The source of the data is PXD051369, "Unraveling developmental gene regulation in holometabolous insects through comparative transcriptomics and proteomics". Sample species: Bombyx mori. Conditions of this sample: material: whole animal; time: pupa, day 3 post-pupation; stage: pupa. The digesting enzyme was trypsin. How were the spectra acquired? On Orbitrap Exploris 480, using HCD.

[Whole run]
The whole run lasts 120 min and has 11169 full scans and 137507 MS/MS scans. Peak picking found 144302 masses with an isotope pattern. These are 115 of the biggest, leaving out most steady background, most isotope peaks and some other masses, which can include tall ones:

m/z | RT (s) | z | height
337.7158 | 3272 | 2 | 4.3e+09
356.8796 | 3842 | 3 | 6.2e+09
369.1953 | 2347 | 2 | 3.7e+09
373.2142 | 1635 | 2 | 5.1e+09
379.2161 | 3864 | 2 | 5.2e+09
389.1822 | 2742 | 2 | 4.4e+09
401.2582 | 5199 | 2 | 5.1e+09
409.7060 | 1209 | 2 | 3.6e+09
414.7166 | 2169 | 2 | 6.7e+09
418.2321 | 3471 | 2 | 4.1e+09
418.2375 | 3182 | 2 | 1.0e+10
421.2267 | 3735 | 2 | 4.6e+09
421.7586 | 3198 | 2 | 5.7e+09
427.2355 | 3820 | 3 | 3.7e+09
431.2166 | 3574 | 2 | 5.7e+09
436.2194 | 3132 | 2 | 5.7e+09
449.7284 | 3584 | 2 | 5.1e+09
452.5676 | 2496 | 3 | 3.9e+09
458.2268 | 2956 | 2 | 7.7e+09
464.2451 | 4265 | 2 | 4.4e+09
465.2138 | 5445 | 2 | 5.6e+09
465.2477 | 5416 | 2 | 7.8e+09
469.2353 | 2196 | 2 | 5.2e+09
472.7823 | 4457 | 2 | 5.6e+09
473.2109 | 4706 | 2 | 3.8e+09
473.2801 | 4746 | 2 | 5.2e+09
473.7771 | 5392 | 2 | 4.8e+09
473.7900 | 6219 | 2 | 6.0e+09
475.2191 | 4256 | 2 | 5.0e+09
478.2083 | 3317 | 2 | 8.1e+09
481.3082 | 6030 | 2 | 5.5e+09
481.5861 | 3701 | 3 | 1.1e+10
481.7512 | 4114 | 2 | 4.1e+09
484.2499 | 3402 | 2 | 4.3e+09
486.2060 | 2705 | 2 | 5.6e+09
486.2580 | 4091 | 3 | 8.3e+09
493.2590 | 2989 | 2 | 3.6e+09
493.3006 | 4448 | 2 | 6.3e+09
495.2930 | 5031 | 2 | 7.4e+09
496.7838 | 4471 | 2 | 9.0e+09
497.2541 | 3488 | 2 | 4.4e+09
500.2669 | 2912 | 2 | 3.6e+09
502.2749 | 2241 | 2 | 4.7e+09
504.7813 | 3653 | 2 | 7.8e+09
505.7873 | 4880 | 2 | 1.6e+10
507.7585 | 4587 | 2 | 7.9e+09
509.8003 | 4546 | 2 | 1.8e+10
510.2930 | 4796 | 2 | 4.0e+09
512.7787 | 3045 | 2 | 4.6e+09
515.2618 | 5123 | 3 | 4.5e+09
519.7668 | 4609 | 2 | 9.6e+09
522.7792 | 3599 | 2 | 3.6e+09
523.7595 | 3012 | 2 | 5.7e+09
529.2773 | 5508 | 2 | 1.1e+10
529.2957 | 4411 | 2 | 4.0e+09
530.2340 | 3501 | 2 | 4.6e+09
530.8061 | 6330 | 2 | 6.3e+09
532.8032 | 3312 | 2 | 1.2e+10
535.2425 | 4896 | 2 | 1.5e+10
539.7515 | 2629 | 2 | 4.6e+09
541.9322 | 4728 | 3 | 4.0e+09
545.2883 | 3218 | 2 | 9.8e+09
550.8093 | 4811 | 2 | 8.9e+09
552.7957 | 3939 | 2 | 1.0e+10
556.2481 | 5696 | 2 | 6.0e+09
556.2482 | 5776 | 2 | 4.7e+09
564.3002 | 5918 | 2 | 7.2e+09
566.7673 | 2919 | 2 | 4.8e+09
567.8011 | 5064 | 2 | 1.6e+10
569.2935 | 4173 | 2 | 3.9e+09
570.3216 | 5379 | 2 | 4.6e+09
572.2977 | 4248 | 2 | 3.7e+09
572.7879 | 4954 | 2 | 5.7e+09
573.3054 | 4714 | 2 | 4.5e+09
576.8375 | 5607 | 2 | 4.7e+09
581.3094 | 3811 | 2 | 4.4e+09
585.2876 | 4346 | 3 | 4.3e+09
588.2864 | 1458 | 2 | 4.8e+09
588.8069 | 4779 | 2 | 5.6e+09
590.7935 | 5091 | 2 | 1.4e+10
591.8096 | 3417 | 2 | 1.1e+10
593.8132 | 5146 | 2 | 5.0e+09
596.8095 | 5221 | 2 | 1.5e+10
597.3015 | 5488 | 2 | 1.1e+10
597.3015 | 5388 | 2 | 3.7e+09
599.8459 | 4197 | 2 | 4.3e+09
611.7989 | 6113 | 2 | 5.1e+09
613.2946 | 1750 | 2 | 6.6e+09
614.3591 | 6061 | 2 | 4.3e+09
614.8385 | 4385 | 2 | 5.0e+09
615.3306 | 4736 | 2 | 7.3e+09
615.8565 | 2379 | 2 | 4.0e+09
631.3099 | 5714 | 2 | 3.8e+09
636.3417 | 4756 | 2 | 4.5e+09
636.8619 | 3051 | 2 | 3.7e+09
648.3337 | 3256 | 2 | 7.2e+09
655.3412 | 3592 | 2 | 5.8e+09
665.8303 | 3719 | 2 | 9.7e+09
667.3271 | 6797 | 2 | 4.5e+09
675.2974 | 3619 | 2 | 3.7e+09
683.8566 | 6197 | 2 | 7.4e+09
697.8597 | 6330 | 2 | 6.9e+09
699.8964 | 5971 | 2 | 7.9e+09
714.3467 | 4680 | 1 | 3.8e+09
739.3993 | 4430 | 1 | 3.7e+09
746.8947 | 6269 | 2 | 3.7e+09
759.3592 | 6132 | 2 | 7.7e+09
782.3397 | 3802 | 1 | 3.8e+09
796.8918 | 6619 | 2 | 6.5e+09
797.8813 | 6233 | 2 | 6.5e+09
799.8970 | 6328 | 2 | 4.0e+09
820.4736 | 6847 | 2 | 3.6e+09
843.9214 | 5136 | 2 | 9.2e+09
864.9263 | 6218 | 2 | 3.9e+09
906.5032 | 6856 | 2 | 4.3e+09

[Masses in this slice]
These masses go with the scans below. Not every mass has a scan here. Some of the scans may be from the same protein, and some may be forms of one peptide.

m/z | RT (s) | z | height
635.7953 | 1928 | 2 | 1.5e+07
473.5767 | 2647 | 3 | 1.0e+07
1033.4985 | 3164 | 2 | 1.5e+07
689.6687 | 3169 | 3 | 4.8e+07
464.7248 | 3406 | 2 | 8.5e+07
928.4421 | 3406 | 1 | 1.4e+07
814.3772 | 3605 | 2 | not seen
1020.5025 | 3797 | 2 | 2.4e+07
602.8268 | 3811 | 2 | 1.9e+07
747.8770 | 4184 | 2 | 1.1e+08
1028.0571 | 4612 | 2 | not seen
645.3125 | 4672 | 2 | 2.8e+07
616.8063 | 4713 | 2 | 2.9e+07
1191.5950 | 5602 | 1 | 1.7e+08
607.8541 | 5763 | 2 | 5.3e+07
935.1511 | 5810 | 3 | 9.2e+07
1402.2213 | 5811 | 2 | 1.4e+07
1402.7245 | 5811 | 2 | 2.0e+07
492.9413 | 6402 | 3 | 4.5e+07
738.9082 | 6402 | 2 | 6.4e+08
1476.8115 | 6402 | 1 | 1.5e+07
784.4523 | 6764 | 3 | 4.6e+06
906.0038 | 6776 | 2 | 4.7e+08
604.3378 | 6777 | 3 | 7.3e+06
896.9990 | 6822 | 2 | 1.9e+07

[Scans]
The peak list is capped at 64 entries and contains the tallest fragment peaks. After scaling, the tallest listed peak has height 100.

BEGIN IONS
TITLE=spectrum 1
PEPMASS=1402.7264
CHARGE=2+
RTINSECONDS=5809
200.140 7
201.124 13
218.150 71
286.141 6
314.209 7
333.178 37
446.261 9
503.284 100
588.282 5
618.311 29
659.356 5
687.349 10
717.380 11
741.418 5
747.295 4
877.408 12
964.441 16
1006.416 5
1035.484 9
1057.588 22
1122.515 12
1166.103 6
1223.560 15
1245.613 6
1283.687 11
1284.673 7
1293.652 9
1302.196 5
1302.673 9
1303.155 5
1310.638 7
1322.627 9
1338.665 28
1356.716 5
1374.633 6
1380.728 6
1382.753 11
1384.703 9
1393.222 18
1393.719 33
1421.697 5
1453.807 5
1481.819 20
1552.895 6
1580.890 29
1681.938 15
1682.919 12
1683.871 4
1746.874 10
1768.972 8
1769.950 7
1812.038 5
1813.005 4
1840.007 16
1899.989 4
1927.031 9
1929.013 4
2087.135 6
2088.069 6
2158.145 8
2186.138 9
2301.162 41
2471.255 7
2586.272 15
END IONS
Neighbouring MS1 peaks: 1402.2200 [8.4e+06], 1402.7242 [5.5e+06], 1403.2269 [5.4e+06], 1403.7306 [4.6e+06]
Best hit: SLLC(cam)GGVITRPEVVVTSASC(cam)VDGLDAK isolated at M+1 [very strong]
Source protein: Peptidase S1 domain-containing protein (A0A8R2AL68)
Assigned peaks:
y5 503.284
y2 218.150
b22 2301.162
y3 333.178
p-NH3++ 1393.719
y6 618.311
b15 1580.890
b10 1057.588
b14 1481.819
p-H2O++ 1393.222
b18 1840.007
y9 964.441
y12 1223.560
b16 1681.938
b25 2586.272
b2 201.124
y8 877.408
y11 1122.515
y7 717.380
b13 1382.753
b12 1283.687
y17 1746.874
b7 687.349
y4 446.261
b19 1927.031
b21 2186.138
b25++ 1293.652
y13 1322.627
y10 1035.484
b17 1768.972
a21 2158.145
b3 314.209
b24 2471.255
y2-H2O 200.140
a15 1552.895
y24++ 1245.613
int(DGL) 286.141
b14++ 741.418
y14 1421.697
b6 588.282
a7 659.356

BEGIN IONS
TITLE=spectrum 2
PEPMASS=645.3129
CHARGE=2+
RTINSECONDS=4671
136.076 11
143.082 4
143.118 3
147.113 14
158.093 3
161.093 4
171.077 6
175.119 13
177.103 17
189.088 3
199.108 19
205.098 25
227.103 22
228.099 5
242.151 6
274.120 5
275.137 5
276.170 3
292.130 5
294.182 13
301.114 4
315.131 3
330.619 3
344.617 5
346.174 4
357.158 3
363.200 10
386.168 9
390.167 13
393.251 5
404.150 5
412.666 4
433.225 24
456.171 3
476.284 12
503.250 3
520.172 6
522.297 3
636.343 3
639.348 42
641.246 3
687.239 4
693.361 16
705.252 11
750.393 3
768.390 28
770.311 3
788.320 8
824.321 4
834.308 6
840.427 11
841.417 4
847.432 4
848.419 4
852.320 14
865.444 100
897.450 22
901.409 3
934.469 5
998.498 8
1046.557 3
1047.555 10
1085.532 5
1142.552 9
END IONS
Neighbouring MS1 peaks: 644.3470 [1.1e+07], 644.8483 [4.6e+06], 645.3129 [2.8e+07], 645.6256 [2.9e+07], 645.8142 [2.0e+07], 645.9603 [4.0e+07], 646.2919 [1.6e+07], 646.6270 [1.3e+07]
Best hit: FGSTGFGNEVFK [very strong]
Source protein: Peptidase S1 domain-containing protein (A0A8R2AL68)
Assigned peaks:
b2 205.098
y8 897.450
a2 177.103
y6 693.361
y1 147.113
y2 294.182
y7 840.427
y11 1142.552
y9 998.498
y3 393.251
y10 1085.532
b3-H2O 274.120
b3 292.130
int(GNE) 301.114
y2-H2O 276.170
y4 522.297
y5 636.343

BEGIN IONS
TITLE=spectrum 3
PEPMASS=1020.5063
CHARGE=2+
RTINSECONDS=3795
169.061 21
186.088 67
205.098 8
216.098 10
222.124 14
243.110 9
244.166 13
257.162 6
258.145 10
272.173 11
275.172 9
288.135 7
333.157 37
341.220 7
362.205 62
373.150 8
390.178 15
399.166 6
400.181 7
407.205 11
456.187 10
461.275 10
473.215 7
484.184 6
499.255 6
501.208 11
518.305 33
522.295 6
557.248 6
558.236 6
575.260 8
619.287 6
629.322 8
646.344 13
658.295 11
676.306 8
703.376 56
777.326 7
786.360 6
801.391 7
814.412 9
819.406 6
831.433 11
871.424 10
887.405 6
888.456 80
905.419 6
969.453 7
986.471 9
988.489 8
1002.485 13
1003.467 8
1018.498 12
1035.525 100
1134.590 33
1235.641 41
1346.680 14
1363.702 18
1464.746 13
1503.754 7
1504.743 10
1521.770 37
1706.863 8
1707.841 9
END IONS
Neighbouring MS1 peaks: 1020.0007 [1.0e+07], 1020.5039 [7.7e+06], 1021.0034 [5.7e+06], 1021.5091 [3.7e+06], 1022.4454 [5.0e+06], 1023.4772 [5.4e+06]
Best hit: GQFGQGTQTVFGQGQGVSQK isolated at M+1 [very strong]
Source protein: Peptidase S1 domain-containing protein (A0A8R2AL68)
Assigned peaks:
y10 1035.525
y9 888.456
b2 186.088
y3 362.205
y7 703.376
y12 1235.641
y15 1521.770
b3 333.157
y11 1134.590
b2-NH3 169.061
y13 1363.702
b4 390.178
y13-NH3 1346.680
y14 1464.746
y10-NH3 1018.498
b7-H2O 658.295
b5-NH3 501.208
y8 831.433
y9-NH3 871.424
int(SQ) 216.098
y2-NH3 258.145
y4 461.275
y15-NH3 1504.743
y8-NH3 814.412
y2 275.172
b10-H2O 986.471
int(GQG) 243.110
b6 575.260
y17 1706.863
b4-NH3 373.150
int(FG) 205.098
b7 676.306
y6-NH3 629.322
y15-H2O 1503.754
b9-H2O 887.405
y2-H2O 257.162
b9 905.419
b8-H2O 786.360
b6-H2O 557.248
b6-NH3 558.236

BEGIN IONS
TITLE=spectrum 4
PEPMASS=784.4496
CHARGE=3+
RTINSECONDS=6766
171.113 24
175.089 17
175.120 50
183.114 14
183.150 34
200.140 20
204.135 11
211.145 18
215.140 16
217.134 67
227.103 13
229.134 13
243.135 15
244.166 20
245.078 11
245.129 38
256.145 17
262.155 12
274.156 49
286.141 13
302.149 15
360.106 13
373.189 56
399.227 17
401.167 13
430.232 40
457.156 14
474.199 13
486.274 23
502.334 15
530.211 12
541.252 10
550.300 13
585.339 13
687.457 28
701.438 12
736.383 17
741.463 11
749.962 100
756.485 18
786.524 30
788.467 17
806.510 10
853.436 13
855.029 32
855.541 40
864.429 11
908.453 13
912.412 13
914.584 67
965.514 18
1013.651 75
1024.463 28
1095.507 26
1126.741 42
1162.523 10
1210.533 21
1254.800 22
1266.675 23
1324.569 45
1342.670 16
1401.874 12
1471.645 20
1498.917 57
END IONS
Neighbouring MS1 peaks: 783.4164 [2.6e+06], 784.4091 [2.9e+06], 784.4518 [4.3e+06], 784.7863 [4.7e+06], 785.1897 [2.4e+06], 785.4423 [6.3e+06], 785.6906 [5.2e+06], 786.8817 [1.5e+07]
Best hit: LGIDDEPLPFQIVQVK(cam)TIIR [strong]
Source protein: Peptidase S1 domain-containing protein (A0A8R2AL68)
Assigned peaks:
y12++ 749.962
y8 1013.651
y7 914.584
y12 1498.917
int(PFQ) 373.189
y1 175.120
y9 1126.741
y14++ 855.029
y6 786.524
y5 687.457
b2 171.113
int(LPFQ) 486.274
y10 1254.800
b4 399.227
y4 502.334
int(DDEP) 457.156
int(DDE) 360.106
b8 853.436
int(GID) 286.141
int(GIDD) 401.167
int(PFQIV) 585.339
y11 1401.874
y11++ 701.438
y13++ 806.510

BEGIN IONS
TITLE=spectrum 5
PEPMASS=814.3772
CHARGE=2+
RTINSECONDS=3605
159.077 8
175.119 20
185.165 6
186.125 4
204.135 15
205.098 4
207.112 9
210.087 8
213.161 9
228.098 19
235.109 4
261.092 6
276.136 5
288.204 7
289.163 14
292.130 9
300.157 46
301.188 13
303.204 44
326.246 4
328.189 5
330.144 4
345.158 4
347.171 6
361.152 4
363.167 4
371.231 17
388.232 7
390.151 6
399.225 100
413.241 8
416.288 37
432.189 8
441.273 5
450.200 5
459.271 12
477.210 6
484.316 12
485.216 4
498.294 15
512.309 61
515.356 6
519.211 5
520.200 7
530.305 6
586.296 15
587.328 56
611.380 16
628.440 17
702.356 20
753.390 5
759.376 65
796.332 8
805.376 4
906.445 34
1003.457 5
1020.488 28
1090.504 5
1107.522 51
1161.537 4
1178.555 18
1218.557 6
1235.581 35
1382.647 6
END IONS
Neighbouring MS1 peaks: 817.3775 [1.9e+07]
Best hit: ASSFGASNFGN(deam)GAAVNR [very strong]
Source protein: Peptidase S1 domain-containing protein (A0A8R2AL68)
Assigned peaks:
y8 759.376
y6 587.328
y11 1107.522
y13 1235.581
y9 906.445
y10 1020.488
y7 702.356
y1 175.119
b3-H2O 228.098
y12 1178.555
y2 289.163
y4 459.271
int(SFG) 292.130
int(SF-CO) 207.112
b5-H2O 432.189
b2 159.077
y3 388.232
y14 1382.647
y5 530.305
y13-NH3 1218.557
b5 450.200
y11-NH3 1090.504
y10-NH3 1003.457
int(FGA) 276.136
p-H2O++ 805.376
int(SF) 235.109
int(GASN) 330.144
int(SFGA) 363.167
int(FG) 205.098
y12-NH3 1161.537

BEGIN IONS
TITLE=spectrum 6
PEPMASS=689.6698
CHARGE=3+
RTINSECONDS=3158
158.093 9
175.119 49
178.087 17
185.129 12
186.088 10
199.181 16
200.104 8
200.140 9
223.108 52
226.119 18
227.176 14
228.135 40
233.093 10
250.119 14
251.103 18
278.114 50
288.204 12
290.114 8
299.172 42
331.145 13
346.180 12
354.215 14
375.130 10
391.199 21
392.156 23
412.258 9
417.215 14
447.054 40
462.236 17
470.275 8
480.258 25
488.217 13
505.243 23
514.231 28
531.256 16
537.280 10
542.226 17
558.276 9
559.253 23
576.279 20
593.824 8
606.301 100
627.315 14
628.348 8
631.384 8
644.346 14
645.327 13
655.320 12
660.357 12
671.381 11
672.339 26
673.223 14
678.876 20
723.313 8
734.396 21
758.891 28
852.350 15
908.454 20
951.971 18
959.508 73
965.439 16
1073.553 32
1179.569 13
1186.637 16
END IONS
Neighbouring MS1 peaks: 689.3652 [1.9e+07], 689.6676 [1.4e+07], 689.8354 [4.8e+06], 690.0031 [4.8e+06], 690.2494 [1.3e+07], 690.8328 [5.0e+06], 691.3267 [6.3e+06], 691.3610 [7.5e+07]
Best hit: YSGGGQC(cam)GLLNPQKPYGNR isolated at M+1 [very strong]
Source protein: Peptidase S1 domain-containing protein (A0A8R2AL68)
Assigned peaks:
y5 606.301
y8 959.508
a2 223.108
y1 175.119
int(LN) 228.135
y9 1073.553
y13++ 758.891
y8++ 480.258
y6 734.396
y17++ 908.454
y12++ 678.876
y18++ 951.971
b2 251.103
int(PQ) 226.119
int(LL-CO) 199.181
y10 1186.637
int(PQK) 354.215
int(LL) 227.176
int(C(cam)GL) 331.145
y3 346.180
b2-H2O 233.093
int(GQ) 186.088
y9++ 537.280
int(LN-CO) 200.140
y1-NH3 158.093
b3-H2O 290.114
y10++ 593.824

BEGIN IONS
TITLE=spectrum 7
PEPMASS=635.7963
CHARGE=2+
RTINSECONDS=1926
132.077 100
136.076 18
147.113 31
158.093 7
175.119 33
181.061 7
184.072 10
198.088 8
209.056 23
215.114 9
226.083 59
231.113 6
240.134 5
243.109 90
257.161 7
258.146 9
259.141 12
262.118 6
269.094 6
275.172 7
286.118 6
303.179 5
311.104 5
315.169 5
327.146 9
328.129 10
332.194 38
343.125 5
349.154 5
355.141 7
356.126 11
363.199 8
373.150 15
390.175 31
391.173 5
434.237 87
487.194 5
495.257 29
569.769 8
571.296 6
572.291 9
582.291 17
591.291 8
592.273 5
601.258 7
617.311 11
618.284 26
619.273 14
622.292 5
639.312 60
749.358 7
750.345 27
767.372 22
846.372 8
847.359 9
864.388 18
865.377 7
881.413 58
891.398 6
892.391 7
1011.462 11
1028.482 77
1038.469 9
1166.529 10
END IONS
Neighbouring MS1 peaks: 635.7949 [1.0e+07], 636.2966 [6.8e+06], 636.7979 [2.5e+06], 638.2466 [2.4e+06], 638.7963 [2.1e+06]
Best hit: NQFNQGSYGQK [very strong]
Source protein: Peptidase S1 domain-containing protein (A0A8R2AL68)
Assigned peaks:
b2 243.109
y9 1028.482
y6 639.312
b2-NH3 226.083
y8 881.413
y3 332.194
y1 147.113
b3 390.175
y4 495.257
y7-NH3 750.345
y7 767.372
y8-NH3 864.388
Imm-Y 136.076
y5 582.291
b3-NH3 373.150
y9-NH3 1011.462
y2-NH3 258.146
a2 215.114
y10-H2O++ 569.769
y2-H2O 257.161
y7-H2O 749.358
y2 275.172
int(FN) 262.118
y3-NH3 315.169
b4-NH3 487.194
int(YGQ) 349.154

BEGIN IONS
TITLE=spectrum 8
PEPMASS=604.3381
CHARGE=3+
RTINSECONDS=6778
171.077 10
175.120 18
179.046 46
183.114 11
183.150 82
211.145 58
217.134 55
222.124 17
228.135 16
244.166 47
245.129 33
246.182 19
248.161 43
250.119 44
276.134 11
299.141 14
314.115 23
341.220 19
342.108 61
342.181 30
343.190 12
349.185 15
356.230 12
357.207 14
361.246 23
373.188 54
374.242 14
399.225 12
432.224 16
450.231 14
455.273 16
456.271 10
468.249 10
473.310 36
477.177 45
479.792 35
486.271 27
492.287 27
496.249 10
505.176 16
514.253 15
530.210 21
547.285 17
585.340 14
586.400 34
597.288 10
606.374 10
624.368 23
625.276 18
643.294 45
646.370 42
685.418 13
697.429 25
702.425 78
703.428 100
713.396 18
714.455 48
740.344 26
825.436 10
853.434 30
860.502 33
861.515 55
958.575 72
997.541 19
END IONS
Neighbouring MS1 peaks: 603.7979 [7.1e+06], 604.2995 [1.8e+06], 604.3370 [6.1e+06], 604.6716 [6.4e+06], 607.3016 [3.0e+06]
Against scan 4, the neutral mass is about 540.33 Da lighter. Shared peaks include that scan's b4 and b8. Shifted by that mass: that scan's y6 to 246.182 (y2 here), y7 to 374.242 (y3 here), y8 to 473.310 (y4 here), y9 to 586.400 (y5 here), y10 to 714.455 (y6 here).
Best hit: LGIDDEPLPFQIVQVK [very strong]
Source protein: Peptidase S1 domain-containing protein (A0A8R2AL68)
Assigned peaks:
y8 958.575
y7 861.515
int(PFQ) 373.188
y6 714.455
b6 643.294
y4 473.310
y8++ 479.792
y5 586.400
b8 853.434
int(LPFQ) 486.271
b7 740.344
y6-NH3 697.429
int(QIV) 341.220
y2 246.182
b5 514.253
int(PFQIV) 585.340
y3 374.242
b4 399.225
y3-H2O 356.230
a8 825.436

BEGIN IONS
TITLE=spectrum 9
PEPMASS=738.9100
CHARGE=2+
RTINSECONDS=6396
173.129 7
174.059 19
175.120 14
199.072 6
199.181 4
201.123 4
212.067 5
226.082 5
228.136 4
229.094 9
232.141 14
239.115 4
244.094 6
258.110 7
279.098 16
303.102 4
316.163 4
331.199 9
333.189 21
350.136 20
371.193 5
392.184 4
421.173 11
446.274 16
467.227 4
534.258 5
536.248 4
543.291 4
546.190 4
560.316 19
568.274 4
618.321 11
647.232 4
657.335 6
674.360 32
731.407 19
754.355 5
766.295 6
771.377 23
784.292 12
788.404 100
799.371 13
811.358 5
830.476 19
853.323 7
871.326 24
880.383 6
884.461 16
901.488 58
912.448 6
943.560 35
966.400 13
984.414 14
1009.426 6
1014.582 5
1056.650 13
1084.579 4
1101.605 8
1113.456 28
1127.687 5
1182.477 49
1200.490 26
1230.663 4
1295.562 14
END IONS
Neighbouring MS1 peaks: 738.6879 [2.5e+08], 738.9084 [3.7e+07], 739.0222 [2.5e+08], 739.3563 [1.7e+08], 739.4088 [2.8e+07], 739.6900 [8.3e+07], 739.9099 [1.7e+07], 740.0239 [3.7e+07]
Best hit: YDAAILVLSENLR [very strong]
Source protein: Peptidase S1 domain-containing protein (A0A8R2AL68)
Assigned peaks:
y8 943.560
b3 350.136
y6 731.407
y7 830.476
b2 279.098
y1 175.120
y9 1056.650
b4 421.173
y5 618.321
y10 1127.687
b5 534.258

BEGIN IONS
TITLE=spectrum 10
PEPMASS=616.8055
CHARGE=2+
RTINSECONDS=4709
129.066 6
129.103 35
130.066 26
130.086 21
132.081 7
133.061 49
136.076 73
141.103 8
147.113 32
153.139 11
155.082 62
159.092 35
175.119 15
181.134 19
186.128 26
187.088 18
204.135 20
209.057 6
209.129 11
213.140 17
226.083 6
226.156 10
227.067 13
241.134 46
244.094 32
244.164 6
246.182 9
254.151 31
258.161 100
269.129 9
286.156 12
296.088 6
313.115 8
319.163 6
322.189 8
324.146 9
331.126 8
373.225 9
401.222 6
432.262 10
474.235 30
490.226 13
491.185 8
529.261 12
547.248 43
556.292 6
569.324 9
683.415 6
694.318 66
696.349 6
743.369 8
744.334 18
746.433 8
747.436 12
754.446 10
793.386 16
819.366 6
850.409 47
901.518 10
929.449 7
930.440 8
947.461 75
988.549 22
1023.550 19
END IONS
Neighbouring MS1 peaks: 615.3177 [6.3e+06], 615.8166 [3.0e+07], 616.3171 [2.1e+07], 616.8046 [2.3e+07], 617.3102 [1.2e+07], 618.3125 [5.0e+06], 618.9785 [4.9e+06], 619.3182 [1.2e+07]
Best hit: WVPGVFGGNDGK [very strong]
Source protein: Peptidase S1 domain-containing protein (A0A8R2AL68)
Assigned peaks:
a2 258.161
y10 947.461
y7 694.318
int(PG) 155.082
y9 850.409
y6 547.248
y1-H2O 129.103
Imm-W 159.092
y1 147.113
int(VPG) 254.151
y10++ 474.235
y1-NH3 130.086
y2 204.135
y8 793.386
y5 490.226
b2 286.156
y10-NH3 930.440
y10-H2O 929.449
y3 319.163
int(PGVF) 401.222

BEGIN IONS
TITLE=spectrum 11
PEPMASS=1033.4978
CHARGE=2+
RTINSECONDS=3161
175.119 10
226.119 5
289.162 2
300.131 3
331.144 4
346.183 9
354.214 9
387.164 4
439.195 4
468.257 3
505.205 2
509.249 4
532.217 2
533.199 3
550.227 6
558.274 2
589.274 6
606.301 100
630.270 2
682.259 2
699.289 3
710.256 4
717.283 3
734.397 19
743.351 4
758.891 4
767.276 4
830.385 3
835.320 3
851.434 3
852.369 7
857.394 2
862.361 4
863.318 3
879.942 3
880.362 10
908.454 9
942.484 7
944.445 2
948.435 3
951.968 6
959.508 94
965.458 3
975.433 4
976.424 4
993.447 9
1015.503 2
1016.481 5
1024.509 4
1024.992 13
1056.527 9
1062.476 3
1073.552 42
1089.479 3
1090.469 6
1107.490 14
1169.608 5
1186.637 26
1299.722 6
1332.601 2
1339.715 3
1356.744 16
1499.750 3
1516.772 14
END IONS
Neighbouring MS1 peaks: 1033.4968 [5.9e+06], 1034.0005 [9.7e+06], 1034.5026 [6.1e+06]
Best hit: YSGGGQC(cam)GLLNPQKPYGNR [very strong]
Source protein: Peptidase S1 domain-containing protein (A0A8R2AL68)
Assigned peaks:
y5 606.301
y8 959.508
y9 1073.552
y10 1186.637
y6 734.397
y12 1356.744
y13 1516.772
b11 1107.490
p-NH3++ 1024.992
y1 175.119
b9 880.362
b10 993.447
int(PQK) 354.214
y3 346.183
y17++ 908.454
y9-NH3 1056.527
a9 852.369
y8-NH3 942.484
b11-NH3 1090.469
y18++ 951.968
y5-NH3 589.274
b6 550.227
y11 1299.722
int(PQ) 226.119
y10-NH3 1169.608
int(C(cam)GL) 331.144
b9-H2O 862.361
y4 509.249
b10-NH3 976.424
b8 767.276
b10-H2O 975.433
b7 710.256
y13++ 758.891
y16++ 879.942
y13-NH3 1499.750
a10 965.458
y15++ 851.434
b11-H2O 1089.479
int(GGGQ) 300.131
int(NPQK) 468.257
y12-NH3 1339.715
b6-NH3 533.199
b6-H2O 532.217
b13 1332.601
y2 289.162
a7 682.259

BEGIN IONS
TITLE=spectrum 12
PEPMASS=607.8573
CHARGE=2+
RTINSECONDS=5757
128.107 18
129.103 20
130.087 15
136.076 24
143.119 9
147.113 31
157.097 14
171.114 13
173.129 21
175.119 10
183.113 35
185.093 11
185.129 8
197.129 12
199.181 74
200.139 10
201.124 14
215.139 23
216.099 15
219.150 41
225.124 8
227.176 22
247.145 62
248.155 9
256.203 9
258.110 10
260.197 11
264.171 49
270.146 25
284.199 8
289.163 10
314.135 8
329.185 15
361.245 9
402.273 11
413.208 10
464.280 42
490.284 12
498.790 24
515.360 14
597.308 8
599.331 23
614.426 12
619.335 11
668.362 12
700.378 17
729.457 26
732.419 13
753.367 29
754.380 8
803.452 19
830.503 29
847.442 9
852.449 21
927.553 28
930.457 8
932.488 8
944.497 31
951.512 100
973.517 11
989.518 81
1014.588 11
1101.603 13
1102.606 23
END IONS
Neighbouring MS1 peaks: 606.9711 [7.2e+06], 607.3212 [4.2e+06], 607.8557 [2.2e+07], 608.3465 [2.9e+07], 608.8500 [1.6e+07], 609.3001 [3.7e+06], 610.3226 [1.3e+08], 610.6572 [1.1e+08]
Best hit: LSSPTDVLAAIK [strong]
Source protein: Peptidase S1 domain-containing protein (A0A8R2AL68)
Assigned peaks:
y9++ 464.280
b2-H2O 183.113
y1 147.113
y8 830.503
y9 927.553
y7 729.457
b3-H2O 270.146
y10-H2O++ 498.790
a2 173.129
y1-H2O 129.103
y1-NH3 130.087
b2 201.124
y5 515.360
y6 614.426
y2 260.197
y4 402.273
y10 1014.588
int(PTDV) 413.208
int(PTD) 314.135
Apparently also in the isolation window: LLGEALEELTK, charge 2, m/z 608.35; its peaks: b2 227.176, b3 284.199, y3 361.245, y5 619.335, y6 732.419, y7 803.452, y9 989.518, y10 1102.606

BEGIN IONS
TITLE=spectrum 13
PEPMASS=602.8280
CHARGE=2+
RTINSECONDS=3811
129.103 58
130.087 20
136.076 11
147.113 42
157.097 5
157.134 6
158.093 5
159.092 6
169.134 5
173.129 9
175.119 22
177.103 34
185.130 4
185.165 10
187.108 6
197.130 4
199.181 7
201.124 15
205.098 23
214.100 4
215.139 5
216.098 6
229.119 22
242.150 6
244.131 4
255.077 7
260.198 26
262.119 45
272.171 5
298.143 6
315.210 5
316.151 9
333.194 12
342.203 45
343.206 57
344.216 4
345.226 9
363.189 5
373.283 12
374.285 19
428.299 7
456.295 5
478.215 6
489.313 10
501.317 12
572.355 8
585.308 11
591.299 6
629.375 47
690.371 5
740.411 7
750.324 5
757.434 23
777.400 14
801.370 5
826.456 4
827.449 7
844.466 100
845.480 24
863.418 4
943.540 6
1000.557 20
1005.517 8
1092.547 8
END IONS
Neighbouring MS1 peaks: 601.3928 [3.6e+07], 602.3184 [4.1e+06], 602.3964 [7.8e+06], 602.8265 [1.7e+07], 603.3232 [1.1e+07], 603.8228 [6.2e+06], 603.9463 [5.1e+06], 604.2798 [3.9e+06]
Best hit: GFGVSQGAGVGIR [very strong]
Source protein: Peptidase S1 domain-containing protein (A0A8R2AL68)
Assigned peaks:
y9 844.466
y7 629.375
b3 262.119
a2 177.103
b2 205.098
y8 757.434
y1 175.119
y11 1000.557
y5 501.317
y3 345.226
y6 572.355
y8-NH3 740.411
y10 943.540
y1-NH3 158.093
int(GVS) 244.131
y9-H2O 826.456

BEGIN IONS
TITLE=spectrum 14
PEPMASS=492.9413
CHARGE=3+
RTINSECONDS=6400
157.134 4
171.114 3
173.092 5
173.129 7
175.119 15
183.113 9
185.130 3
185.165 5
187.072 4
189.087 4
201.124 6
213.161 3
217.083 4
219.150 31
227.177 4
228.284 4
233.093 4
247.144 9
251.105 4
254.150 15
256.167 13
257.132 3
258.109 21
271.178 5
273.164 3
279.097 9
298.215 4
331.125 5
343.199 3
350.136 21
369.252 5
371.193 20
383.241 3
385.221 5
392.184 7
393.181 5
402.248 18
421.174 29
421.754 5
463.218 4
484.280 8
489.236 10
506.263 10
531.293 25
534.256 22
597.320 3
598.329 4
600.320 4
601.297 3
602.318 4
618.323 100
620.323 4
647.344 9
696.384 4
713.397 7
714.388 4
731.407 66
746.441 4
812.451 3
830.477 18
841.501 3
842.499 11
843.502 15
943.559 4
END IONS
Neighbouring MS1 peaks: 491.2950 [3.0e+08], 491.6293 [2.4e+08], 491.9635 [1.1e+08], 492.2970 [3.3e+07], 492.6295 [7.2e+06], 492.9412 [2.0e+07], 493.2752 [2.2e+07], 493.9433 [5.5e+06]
Same neutral mass as scan 9, at another charge and at about the same time. The peaks in common include that scan's b3, b4, b5, y1, y5, y6, y7 and y8.
Best hit: YDAAILVLSENLR [very strong]
Source protein: Peptidase S1 domain-containing protein (A0A8R2AL68)
Assigned peaks:
y5 618.323
y6 731.407
b4 421.174
y4 531.293
b5 534.256
b3 350.136
int(DAA) 258.109
int(DAAI) 371.193
y3 402.248
y7 830.477
y1 175.119
int(AAI) 256.167
a5 506.263
b2 279.097
int(LS-H2O) 183.113
b6 647.344
int(LS-CO) 173.129
y6-H2O 713.397
int(LS) 201.124
y3-NH3 385.221
int(LV-CO) 185.165
a4 393.181
y2-NH3 271.178
int(AAIL) 369.252
int(SEN) 331.125
a2 251.105
int(AIL) 298.215
y6-NH3 714.388
y8 943.559
int(SE-CO) 189.087
int(SE) 217.083
y5-H2O 600.320
int(IL) 227.177
int(AI-CO) 157.134
int(DA) 187.072
y5-NH3 601.297
int(LV) 213.161
int(AI) 185.130

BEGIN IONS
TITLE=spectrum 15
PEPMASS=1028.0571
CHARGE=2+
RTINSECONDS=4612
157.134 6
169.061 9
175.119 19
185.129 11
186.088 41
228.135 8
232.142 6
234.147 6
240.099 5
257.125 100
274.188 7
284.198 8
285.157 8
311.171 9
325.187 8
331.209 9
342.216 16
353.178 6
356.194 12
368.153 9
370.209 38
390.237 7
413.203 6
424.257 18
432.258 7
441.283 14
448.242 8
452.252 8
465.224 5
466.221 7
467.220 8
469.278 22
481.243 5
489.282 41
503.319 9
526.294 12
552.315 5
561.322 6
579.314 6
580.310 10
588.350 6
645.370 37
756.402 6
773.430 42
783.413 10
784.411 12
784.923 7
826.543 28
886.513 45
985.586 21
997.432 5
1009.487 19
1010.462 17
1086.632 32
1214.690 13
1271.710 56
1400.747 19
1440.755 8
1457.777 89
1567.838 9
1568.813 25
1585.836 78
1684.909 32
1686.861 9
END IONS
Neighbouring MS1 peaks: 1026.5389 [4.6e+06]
Best hit: GQALVQGEGQTVIQGVGTGVR isolated at M+1 [very strong]
Source protein: Peptidase S1 domain-containing protein (A0A8R2AL68)
Assigned peaks:
b3 257.125
y15 1457.777
y16 1585.836
y13 1271.710
y9 886.513
y8 773.430
y5 489.282
b2 186.088
b4 370.209
y7 645.370
y11 1086.632
y17 1684.909
y16-NH3 1568.813
b5 469.278
y10 985.586
y1 175.119
y14 1400.747
a4 342.216
a5 441.283
y12 1214.690
y16-H2O++ 784.411
int(AL) 185.129
b6-NH3 580.310
b2-NH3 169.061
y16-H2O 1567.838
y3 331.209
int(VQG) 285.157
int(ALV) 284.198
int(VQ) 228.135
b5-NH3 452.252
y15-NH3 1440.755
y4 432.258
y2 274.188
int(AL-CO) 157.134
y8-NH3 756.402
y6 588.350
b3-NH3 240.099

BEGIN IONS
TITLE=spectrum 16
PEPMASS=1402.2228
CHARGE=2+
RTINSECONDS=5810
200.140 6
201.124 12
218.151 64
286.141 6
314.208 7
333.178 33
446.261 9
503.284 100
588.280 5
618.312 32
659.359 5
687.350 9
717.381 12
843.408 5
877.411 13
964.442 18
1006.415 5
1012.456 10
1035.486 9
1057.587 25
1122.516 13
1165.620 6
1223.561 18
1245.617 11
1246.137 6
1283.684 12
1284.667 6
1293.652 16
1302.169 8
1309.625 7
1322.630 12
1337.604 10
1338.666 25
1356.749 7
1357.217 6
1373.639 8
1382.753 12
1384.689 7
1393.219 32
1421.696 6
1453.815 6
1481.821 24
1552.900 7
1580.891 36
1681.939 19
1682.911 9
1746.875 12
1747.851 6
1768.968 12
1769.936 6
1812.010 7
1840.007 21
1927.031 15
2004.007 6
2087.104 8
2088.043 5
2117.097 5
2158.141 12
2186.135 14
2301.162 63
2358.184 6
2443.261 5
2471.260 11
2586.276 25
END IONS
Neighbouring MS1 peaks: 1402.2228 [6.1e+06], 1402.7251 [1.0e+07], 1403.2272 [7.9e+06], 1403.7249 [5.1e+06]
Best hit: SLLC(cam)GGVITRPEVVVTSASC(cam)VDGLDAK [very strong]
Source protein: Peptidase S1 domain-containing protein (A0A8R2AL68)
Assigned peaks:
y5 503.284
y2 218.151
b22 2301.162
b15 1580.891
y3 333.178
y6 618.312
p-H2O++ 1393.219
b10 1057.587
b25 2586.276
b14 1481.821
b18 1840.007
b16 1681.939
y9 964.442
y12 1223.561
b25++ 1293.652
b19 1927.031
b21 2186.135
y11 1122.516
y8 877.411
a21 2158.141
y17 1746.875
b2 201.124
y13 1322.630
y7 717.381
b17 1768.968
b13 1382.753
b12 1283.684
b24 2471.260
y24++ 1245.617
b7 687.350
y10 1035.486
y4 446.261
y25++ 1302.169
b3 314.208
a15 1552.900
a18 1812.010
y2-H2O 200.140
b23 2358.184
y14 1421.696
y19 2004.007
int(DGL) 286.141
y23++ 1165.620
a14 1453.815
b6 588.280
a24 2443.261
y20 2117.097
a7 659.359

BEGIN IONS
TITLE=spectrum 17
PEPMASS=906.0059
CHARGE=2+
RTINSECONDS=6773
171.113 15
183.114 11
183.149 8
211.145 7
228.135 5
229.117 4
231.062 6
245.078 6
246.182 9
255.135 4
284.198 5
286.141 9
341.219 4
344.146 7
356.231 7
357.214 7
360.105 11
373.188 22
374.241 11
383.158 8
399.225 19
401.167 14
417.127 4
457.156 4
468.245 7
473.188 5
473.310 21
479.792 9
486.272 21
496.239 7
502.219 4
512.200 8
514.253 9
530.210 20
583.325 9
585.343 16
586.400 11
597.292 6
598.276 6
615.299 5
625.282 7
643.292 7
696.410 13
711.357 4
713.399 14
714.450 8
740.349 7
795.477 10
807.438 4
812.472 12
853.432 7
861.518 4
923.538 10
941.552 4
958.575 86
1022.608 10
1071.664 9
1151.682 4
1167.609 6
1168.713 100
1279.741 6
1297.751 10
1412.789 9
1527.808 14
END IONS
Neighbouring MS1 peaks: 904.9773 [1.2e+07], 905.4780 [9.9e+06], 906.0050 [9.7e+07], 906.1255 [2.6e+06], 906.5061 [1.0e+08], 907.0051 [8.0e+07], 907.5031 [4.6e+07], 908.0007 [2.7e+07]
Same neutral mass as scan 8, at another charge and at about the same time. The peaks in common include that scan's b8, y2, y3, y4, y6, y7, y8 and y8++.
Best hit: LGIDDEPLPFQIVQVK [very strong]
Source protein: Peptidase S1 domain-containing protein (A0A8R2AL68)
Assigned peaks:
y10 1168.713
y8 958.575
int(PFQ) 373.188
int(LPFQ) 486.272
y4 473.310
b4 399.225
int(PFQIV) 585.343
b2 171.113
y13 1527.808
int(PFQIVQ) 713.399
int(GIDD) 401.167
int(PLPFQI) 696.410
y3 374.241
int(DDE) 360.105
y11 1297.751
int(PLPFQ) 583.325
int(GID) 286.141
y2 246.182
b5 514.253
y9 1071.664
y8++ 479.792
y12 1412.789
y6 714.450
int(PL-CO) 183.149
int(PL) 211.145
b7 740.349
b5-H2O 496.239
b8 853.432
b6-H2O 625.282
int(IDD) 344.146
y3-NH3 357.214
y3-H2O 356.231
b6 643.292
int(DD) 231.062
int(DE) 245.078
y11-H2O 1279.741
int(IDDE) 473.188
a6 615.299
int(VQ) 228.135
b3 284.198
int(ID) 229.117
y10-NH3 1151.682
y7 861.518
y8-NH3 941.552
int(QIV) 341.219
int(DDEP) 457.156

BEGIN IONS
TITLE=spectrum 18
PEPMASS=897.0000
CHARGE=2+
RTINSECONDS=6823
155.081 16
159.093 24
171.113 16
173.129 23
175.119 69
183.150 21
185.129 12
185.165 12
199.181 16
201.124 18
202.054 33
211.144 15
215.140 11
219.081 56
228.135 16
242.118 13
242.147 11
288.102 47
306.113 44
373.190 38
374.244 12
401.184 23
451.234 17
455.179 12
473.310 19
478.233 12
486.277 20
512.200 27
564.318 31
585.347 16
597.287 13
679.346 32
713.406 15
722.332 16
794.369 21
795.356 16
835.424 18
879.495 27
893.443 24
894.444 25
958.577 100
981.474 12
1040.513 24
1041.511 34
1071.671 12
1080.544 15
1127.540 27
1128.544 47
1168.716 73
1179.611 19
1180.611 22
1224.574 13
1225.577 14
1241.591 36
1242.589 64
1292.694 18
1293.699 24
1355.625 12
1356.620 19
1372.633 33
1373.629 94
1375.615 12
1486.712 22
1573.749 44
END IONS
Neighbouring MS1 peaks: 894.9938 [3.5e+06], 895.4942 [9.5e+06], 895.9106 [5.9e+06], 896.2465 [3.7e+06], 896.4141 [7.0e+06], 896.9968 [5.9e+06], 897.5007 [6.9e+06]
Best hit: LGID(-h2o)DEPLPFQIVQVK [very weak]; LGIDD(-h2o)EPLPFQIVQVK [very weak]
These differ only in where the modification sits.
Source protein: Peptidase S1 domain-containing protein (A0A8R2AL68), if the peptide is right
Assigned peaks, assuming the first:
y8 958.577
y10 1168.716
y4 473.310
b8 835.424
b2 171.113
b7 722.332
y3 374.244
b5-H2O 478.233
y9 1071.671

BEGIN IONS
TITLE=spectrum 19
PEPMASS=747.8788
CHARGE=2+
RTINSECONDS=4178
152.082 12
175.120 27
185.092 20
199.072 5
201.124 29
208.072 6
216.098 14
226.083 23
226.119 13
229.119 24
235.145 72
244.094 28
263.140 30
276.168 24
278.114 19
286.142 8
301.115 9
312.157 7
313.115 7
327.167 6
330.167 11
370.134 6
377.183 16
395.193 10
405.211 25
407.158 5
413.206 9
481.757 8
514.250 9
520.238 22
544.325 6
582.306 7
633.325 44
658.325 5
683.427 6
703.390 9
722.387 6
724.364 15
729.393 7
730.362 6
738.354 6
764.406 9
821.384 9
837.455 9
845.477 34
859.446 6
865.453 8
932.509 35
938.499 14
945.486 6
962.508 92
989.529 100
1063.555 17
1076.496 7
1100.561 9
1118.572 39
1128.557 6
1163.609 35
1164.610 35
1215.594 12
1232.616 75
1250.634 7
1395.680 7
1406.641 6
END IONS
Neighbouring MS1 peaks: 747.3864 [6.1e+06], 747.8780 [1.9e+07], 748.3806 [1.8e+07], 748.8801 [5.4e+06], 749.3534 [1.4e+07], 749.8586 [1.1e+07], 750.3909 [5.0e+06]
Best hit: VYNEGSVILDETR [very strong]
Source protein: Peptidase S1 domain-containing protein (A0A8R2AL68)
Assigned peaks:
y9 989.529
y11 1232.616
a2 235.145
y5 633.325
y10 1118.572
y8 932.509
y7 845.477
b2 263.140
int(LD-CO) 201.124
int(NE) 244.094
y1 175.120
y3 405.211
y2 276.168
int(LD) 229.119
int(NE-H2O) 226.083
y4 520.238
int(YN) 278.114
b3 377.183
int(NE-CO) 216.098
y11-NH3 1215.594
y10-H2O 1100.561
int(NEG) 301.115
y12 1395.680
int(YNE) 407.158

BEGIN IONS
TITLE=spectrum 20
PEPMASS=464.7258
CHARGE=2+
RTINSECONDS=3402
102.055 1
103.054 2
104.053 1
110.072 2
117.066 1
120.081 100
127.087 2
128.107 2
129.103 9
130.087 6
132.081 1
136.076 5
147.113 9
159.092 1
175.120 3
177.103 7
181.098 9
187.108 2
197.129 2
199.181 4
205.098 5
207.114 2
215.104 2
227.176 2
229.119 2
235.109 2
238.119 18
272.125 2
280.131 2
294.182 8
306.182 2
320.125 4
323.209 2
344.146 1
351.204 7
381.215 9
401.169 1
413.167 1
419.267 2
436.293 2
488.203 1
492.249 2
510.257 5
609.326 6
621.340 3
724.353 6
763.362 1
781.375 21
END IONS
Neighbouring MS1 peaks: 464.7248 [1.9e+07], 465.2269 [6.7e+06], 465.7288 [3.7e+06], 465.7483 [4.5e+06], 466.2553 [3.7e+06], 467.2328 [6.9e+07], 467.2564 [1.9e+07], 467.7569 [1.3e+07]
Best hit: FGDVESFK [very strong]
Source protein: Peptidase S1 domain-containing protein (A0A8R2AL68)
Assigned peaks:
Imm-F 120.081
y7 781.375
y1 147.113
y1-H2O 129.103
y3 381.215
y2 294.182
a2 177.103
y6 724.353
y5 609.326
y1-NH3 130.087
b2 205.098
y4 510.257
b3 320.125
int(DV-CO) 187.108
int(VE) 229.119
int(SF) 235.109
int(GDV) 272.125
y4-H2O 492.249
int(SF-CO) 207.114
int(DV) 215.104
y7-H2O 763.362
int(DVE) 344.146
int(GDVE) 401.169
Imm-E 102.055

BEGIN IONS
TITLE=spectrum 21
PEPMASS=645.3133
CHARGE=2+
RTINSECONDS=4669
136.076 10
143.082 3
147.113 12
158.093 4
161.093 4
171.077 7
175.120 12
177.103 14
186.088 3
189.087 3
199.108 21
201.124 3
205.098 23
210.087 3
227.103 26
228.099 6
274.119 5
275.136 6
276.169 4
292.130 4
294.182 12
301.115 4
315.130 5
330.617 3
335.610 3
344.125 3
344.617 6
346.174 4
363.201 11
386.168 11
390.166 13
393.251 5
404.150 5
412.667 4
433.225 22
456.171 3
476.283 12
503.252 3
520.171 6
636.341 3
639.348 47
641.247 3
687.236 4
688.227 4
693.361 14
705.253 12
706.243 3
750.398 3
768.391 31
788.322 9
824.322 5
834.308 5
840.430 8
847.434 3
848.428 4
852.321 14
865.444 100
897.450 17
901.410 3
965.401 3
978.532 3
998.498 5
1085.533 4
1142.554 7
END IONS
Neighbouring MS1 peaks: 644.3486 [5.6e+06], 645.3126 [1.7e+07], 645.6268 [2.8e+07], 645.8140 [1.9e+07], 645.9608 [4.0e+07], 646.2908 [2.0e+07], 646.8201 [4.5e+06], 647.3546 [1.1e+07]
Same precursor as scan 2 and at about the same time. The peaks in common include that scan's y3, y5, y6, y7, y8, y9, y10 and y11.
Best hit: FGSTGFGNEVFK [very strong]
Source protein: Peptidase S1 domain-containing protein (A0A8R2AL68)
Assigned peaks:
b2 205.098
y8 897.450
a2 177.103
y6 693.361
y2 294.182
y1 147.113
y7 840.430
y11 1142.554
y3 393.251
b3-H2O 274.119
y9 998.498
b3 292.130
y2-H2O 276.169
y10 1085.533
int(GNE) 301.115
y5 636.341

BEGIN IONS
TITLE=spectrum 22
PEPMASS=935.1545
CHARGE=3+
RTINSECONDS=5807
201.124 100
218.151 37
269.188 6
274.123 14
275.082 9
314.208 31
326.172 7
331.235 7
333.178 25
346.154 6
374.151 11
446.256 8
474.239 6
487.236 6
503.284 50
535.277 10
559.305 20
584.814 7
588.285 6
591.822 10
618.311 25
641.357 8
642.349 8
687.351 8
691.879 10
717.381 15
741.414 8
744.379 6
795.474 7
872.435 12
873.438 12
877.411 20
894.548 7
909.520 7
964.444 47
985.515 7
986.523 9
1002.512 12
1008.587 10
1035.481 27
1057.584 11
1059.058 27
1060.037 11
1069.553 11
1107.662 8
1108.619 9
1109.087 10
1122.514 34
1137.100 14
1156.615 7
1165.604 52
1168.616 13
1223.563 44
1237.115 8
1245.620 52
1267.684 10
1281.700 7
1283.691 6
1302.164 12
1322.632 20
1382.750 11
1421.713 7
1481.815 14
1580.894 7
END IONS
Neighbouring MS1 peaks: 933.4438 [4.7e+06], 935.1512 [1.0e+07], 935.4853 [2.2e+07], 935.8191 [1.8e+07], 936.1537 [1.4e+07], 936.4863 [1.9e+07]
The same neutral mass as scan 16, at another charge and at about the same time. Recurring here: that scan's y9, y10, y11, y12, y13, y23++, y24++ and y25++.
Best hit: SLLC(cam)GGVITRPEVVVTSASC(cam)VDGLDAK [very strong]
Source protein: Peptidase S1 domain-containing protein (A0A8R2AL68)
Assigned peaks:
b2 201.124
y23++ 1165.604
y24++ 1245.620
y5 503.284
y9 964.444
y12 1223.563
y2 218.151
y11 1122.514
b3 314.208
y20++ 1059.058
y10 1035.481
y6 618.311
y3 333.178
y8 877.411
y13 1322.632
y7 717.381
int(LC(cam)) 274.123
y22++ 1137.100
b14 1481.815
y25++ 1302.164
y19++ 1002.512
b10 1057.584
b13 1382.750
int(C(cam)GGV) 374.151
b13++ 691.879
int(C(cam)GG) 275.082
b7 687.351
y24-NH3++ 1237.115
b12++ 642.349
b14++ 741.414
b15 1580.894
int(PEV) 326.172
b12 1283.691
b4 474.239
b6 588.285

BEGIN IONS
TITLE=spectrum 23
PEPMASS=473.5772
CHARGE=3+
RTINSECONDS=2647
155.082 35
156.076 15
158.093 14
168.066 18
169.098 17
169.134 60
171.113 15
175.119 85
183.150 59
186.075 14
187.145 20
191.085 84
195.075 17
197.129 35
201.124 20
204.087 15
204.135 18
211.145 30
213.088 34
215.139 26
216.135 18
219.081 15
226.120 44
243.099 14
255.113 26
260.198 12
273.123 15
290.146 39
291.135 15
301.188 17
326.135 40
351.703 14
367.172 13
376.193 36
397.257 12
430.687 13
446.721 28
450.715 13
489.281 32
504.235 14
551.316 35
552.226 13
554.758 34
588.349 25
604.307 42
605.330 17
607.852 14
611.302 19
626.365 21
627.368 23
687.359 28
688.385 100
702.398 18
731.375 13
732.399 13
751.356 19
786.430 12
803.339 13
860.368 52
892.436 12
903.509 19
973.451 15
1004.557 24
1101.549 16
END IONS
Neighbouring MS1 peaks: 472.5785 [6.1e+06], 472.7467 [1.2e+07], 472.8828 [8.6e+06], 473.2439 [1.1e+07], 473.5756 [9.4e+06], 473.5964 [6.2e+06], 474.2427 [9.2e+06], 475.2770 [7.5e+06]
Best hit: VPLTDC(cam)KDLGSGR isolated at M+1 [very strong]
Source protein: Peptidase S1 domain-containing protein (A0A8R2AL68)
Assigned peaks:
y1 175.119
a2 169.134
y6 604.307
y4 376.193
b2 197.129
y10++ 554.758
y5 489.281
y8++ 446.721
y11++ 611.302
y1-NH3 158.093
y9++ 504.235
y7 732.399
y8 892.436

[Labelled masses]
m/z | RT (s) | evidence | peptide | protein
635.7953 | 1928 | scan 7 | NQFNQGSYGQK | Peptidase S1 domain-containing protein (A0A8R2AL68)
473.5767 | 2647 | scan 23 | VPLTDC(cam)KDLGSGR isolated at M+1 | Peptidase S1 domain-containing protein (A0A8R2AL68)
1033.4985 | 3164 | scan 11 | YSGGGQC(cam)GLLNPQKPYGNR | Peptidase S1 domain-containing protein (A0A8R2AL68)
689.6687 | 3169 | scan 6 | YSGGGQC(cam)GLLNPQKPYGNR isolated at M+1 | Peptidase S1 domain-containing protein (A0A8R2AL68)
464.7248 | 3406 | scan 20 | FGDVESFK | Peptidase S1 domain-containing protein (A0A8R2AL68)
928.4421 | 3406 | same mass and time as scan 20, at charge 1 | FGDVESFK | Peptidase S1 domain-containing protein (A0A8R2AL68)
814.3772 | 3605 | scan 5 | ASSFGASNFGN(deam)GAAVNR | Peptidase S1 domain-containing protein (A0A8R2AL68)
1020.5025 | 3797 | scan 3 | GQFGQGTQTVFGQGQGVSQK isolated at M+1 | Peptidase S1 domain-containing protein (A0A8R2AL68)
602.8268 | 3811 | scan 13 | GFGVSQGAGVGIR | Peptidase S1 domain-containing protein (A0A8R2AL68)
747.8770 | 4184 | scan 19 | VYNEGSVILDETR | Peptidase S1 domain-containing protein (A0A8R2AL68)
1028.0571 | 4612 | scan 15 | GQALVQGEGQTVIQGVGTGVR isolated at M+1 | Peptidase S1 domain-containing protein (A0A8R2AL68)
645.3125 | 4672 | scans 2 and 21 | FGSTGFGNEVFK | Peptidase S1 domain-containing protein (A0A8R2AL68)
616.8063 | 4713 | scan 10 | WVPGVFGGNDGK | Peptidase S1 domain-containing protein (A0A8R2AL68)
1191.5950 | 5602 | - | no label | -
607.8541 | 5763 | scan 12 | LSSPTDVLAAIK | Peptidase S1 domain-containing protein (A0A8R2AL68)
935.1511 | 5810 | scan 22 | SLLC(cam)GGVITRPEVVVTSASC(cam)VDGLDAK | Peptidase S1 domain-containing protein (A0A8R2AL68)
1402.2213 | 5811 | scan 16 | SLLC(cam)GGVITRPEVVVTSASC(cam)VDGLDAK | Peptidase S1 domain-containing protein (A0A8R2AL68)
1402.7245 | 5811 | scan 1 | SLLC(cam)GGVITRPEVVVTSASC(cam)VDGLDAK isolated at M+1 | Peptidase S1 domain-containing protein (A0A8R2AL68)
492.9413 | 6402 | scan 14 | YDAAILVLSENLR | Peptidase S1 domain-containing protein (A0A8R2AL68)
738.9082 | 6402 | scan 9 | YDAAILVLSENLR | Peptidase S1 domain-containing protein (A0A8R2AL68)
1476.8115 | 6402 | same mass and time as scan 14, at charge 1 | YDAAILVLSENLR | Peptidase S1 domain-containing protein (A0A8R2AL68)
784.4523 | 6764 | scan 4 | LGIDDEPLPFQIVQVK(cam)TIIR | Peptidase S1 domain-containing protein (A0A8R2AL68)
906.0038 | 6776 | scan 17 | LGIDDEPLPFQIVQVK | Peptidase S1 domain-containing protein (A0A8R2AL68)
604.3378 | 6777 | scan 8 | LGIDDEPLPFQIVQVK | Peptidase S1 domain-containing protein (A0A8R2AL68)
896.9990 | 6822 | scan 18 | LGID(-h2o)DEPLPFQIVQVK (only a guess) | Peptidase S1 domain-containing protein (A0A8R2AL68), if the peptide is right

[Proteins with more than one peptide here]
- Scans 1, 2, 3, 4, 5, 6, 7, 8, 9, 10, 11, 12, 13, 14, 15, 16, 17, 19, 20, 21, 22 and 23: 16 peptides of Peptidase S1 domain-containing protein (A0A8R2AL68). These scans cover residues 60-71, 106-113, 438-454, 480-491, 604-616, 672-684, 706-717, 785-795, 945-964, 966-978, 1233-1253, 1284-1302, 1325-1351, 1362-1381 and 1392-1404 of its 1818 residues. Scan 18 may belong here too.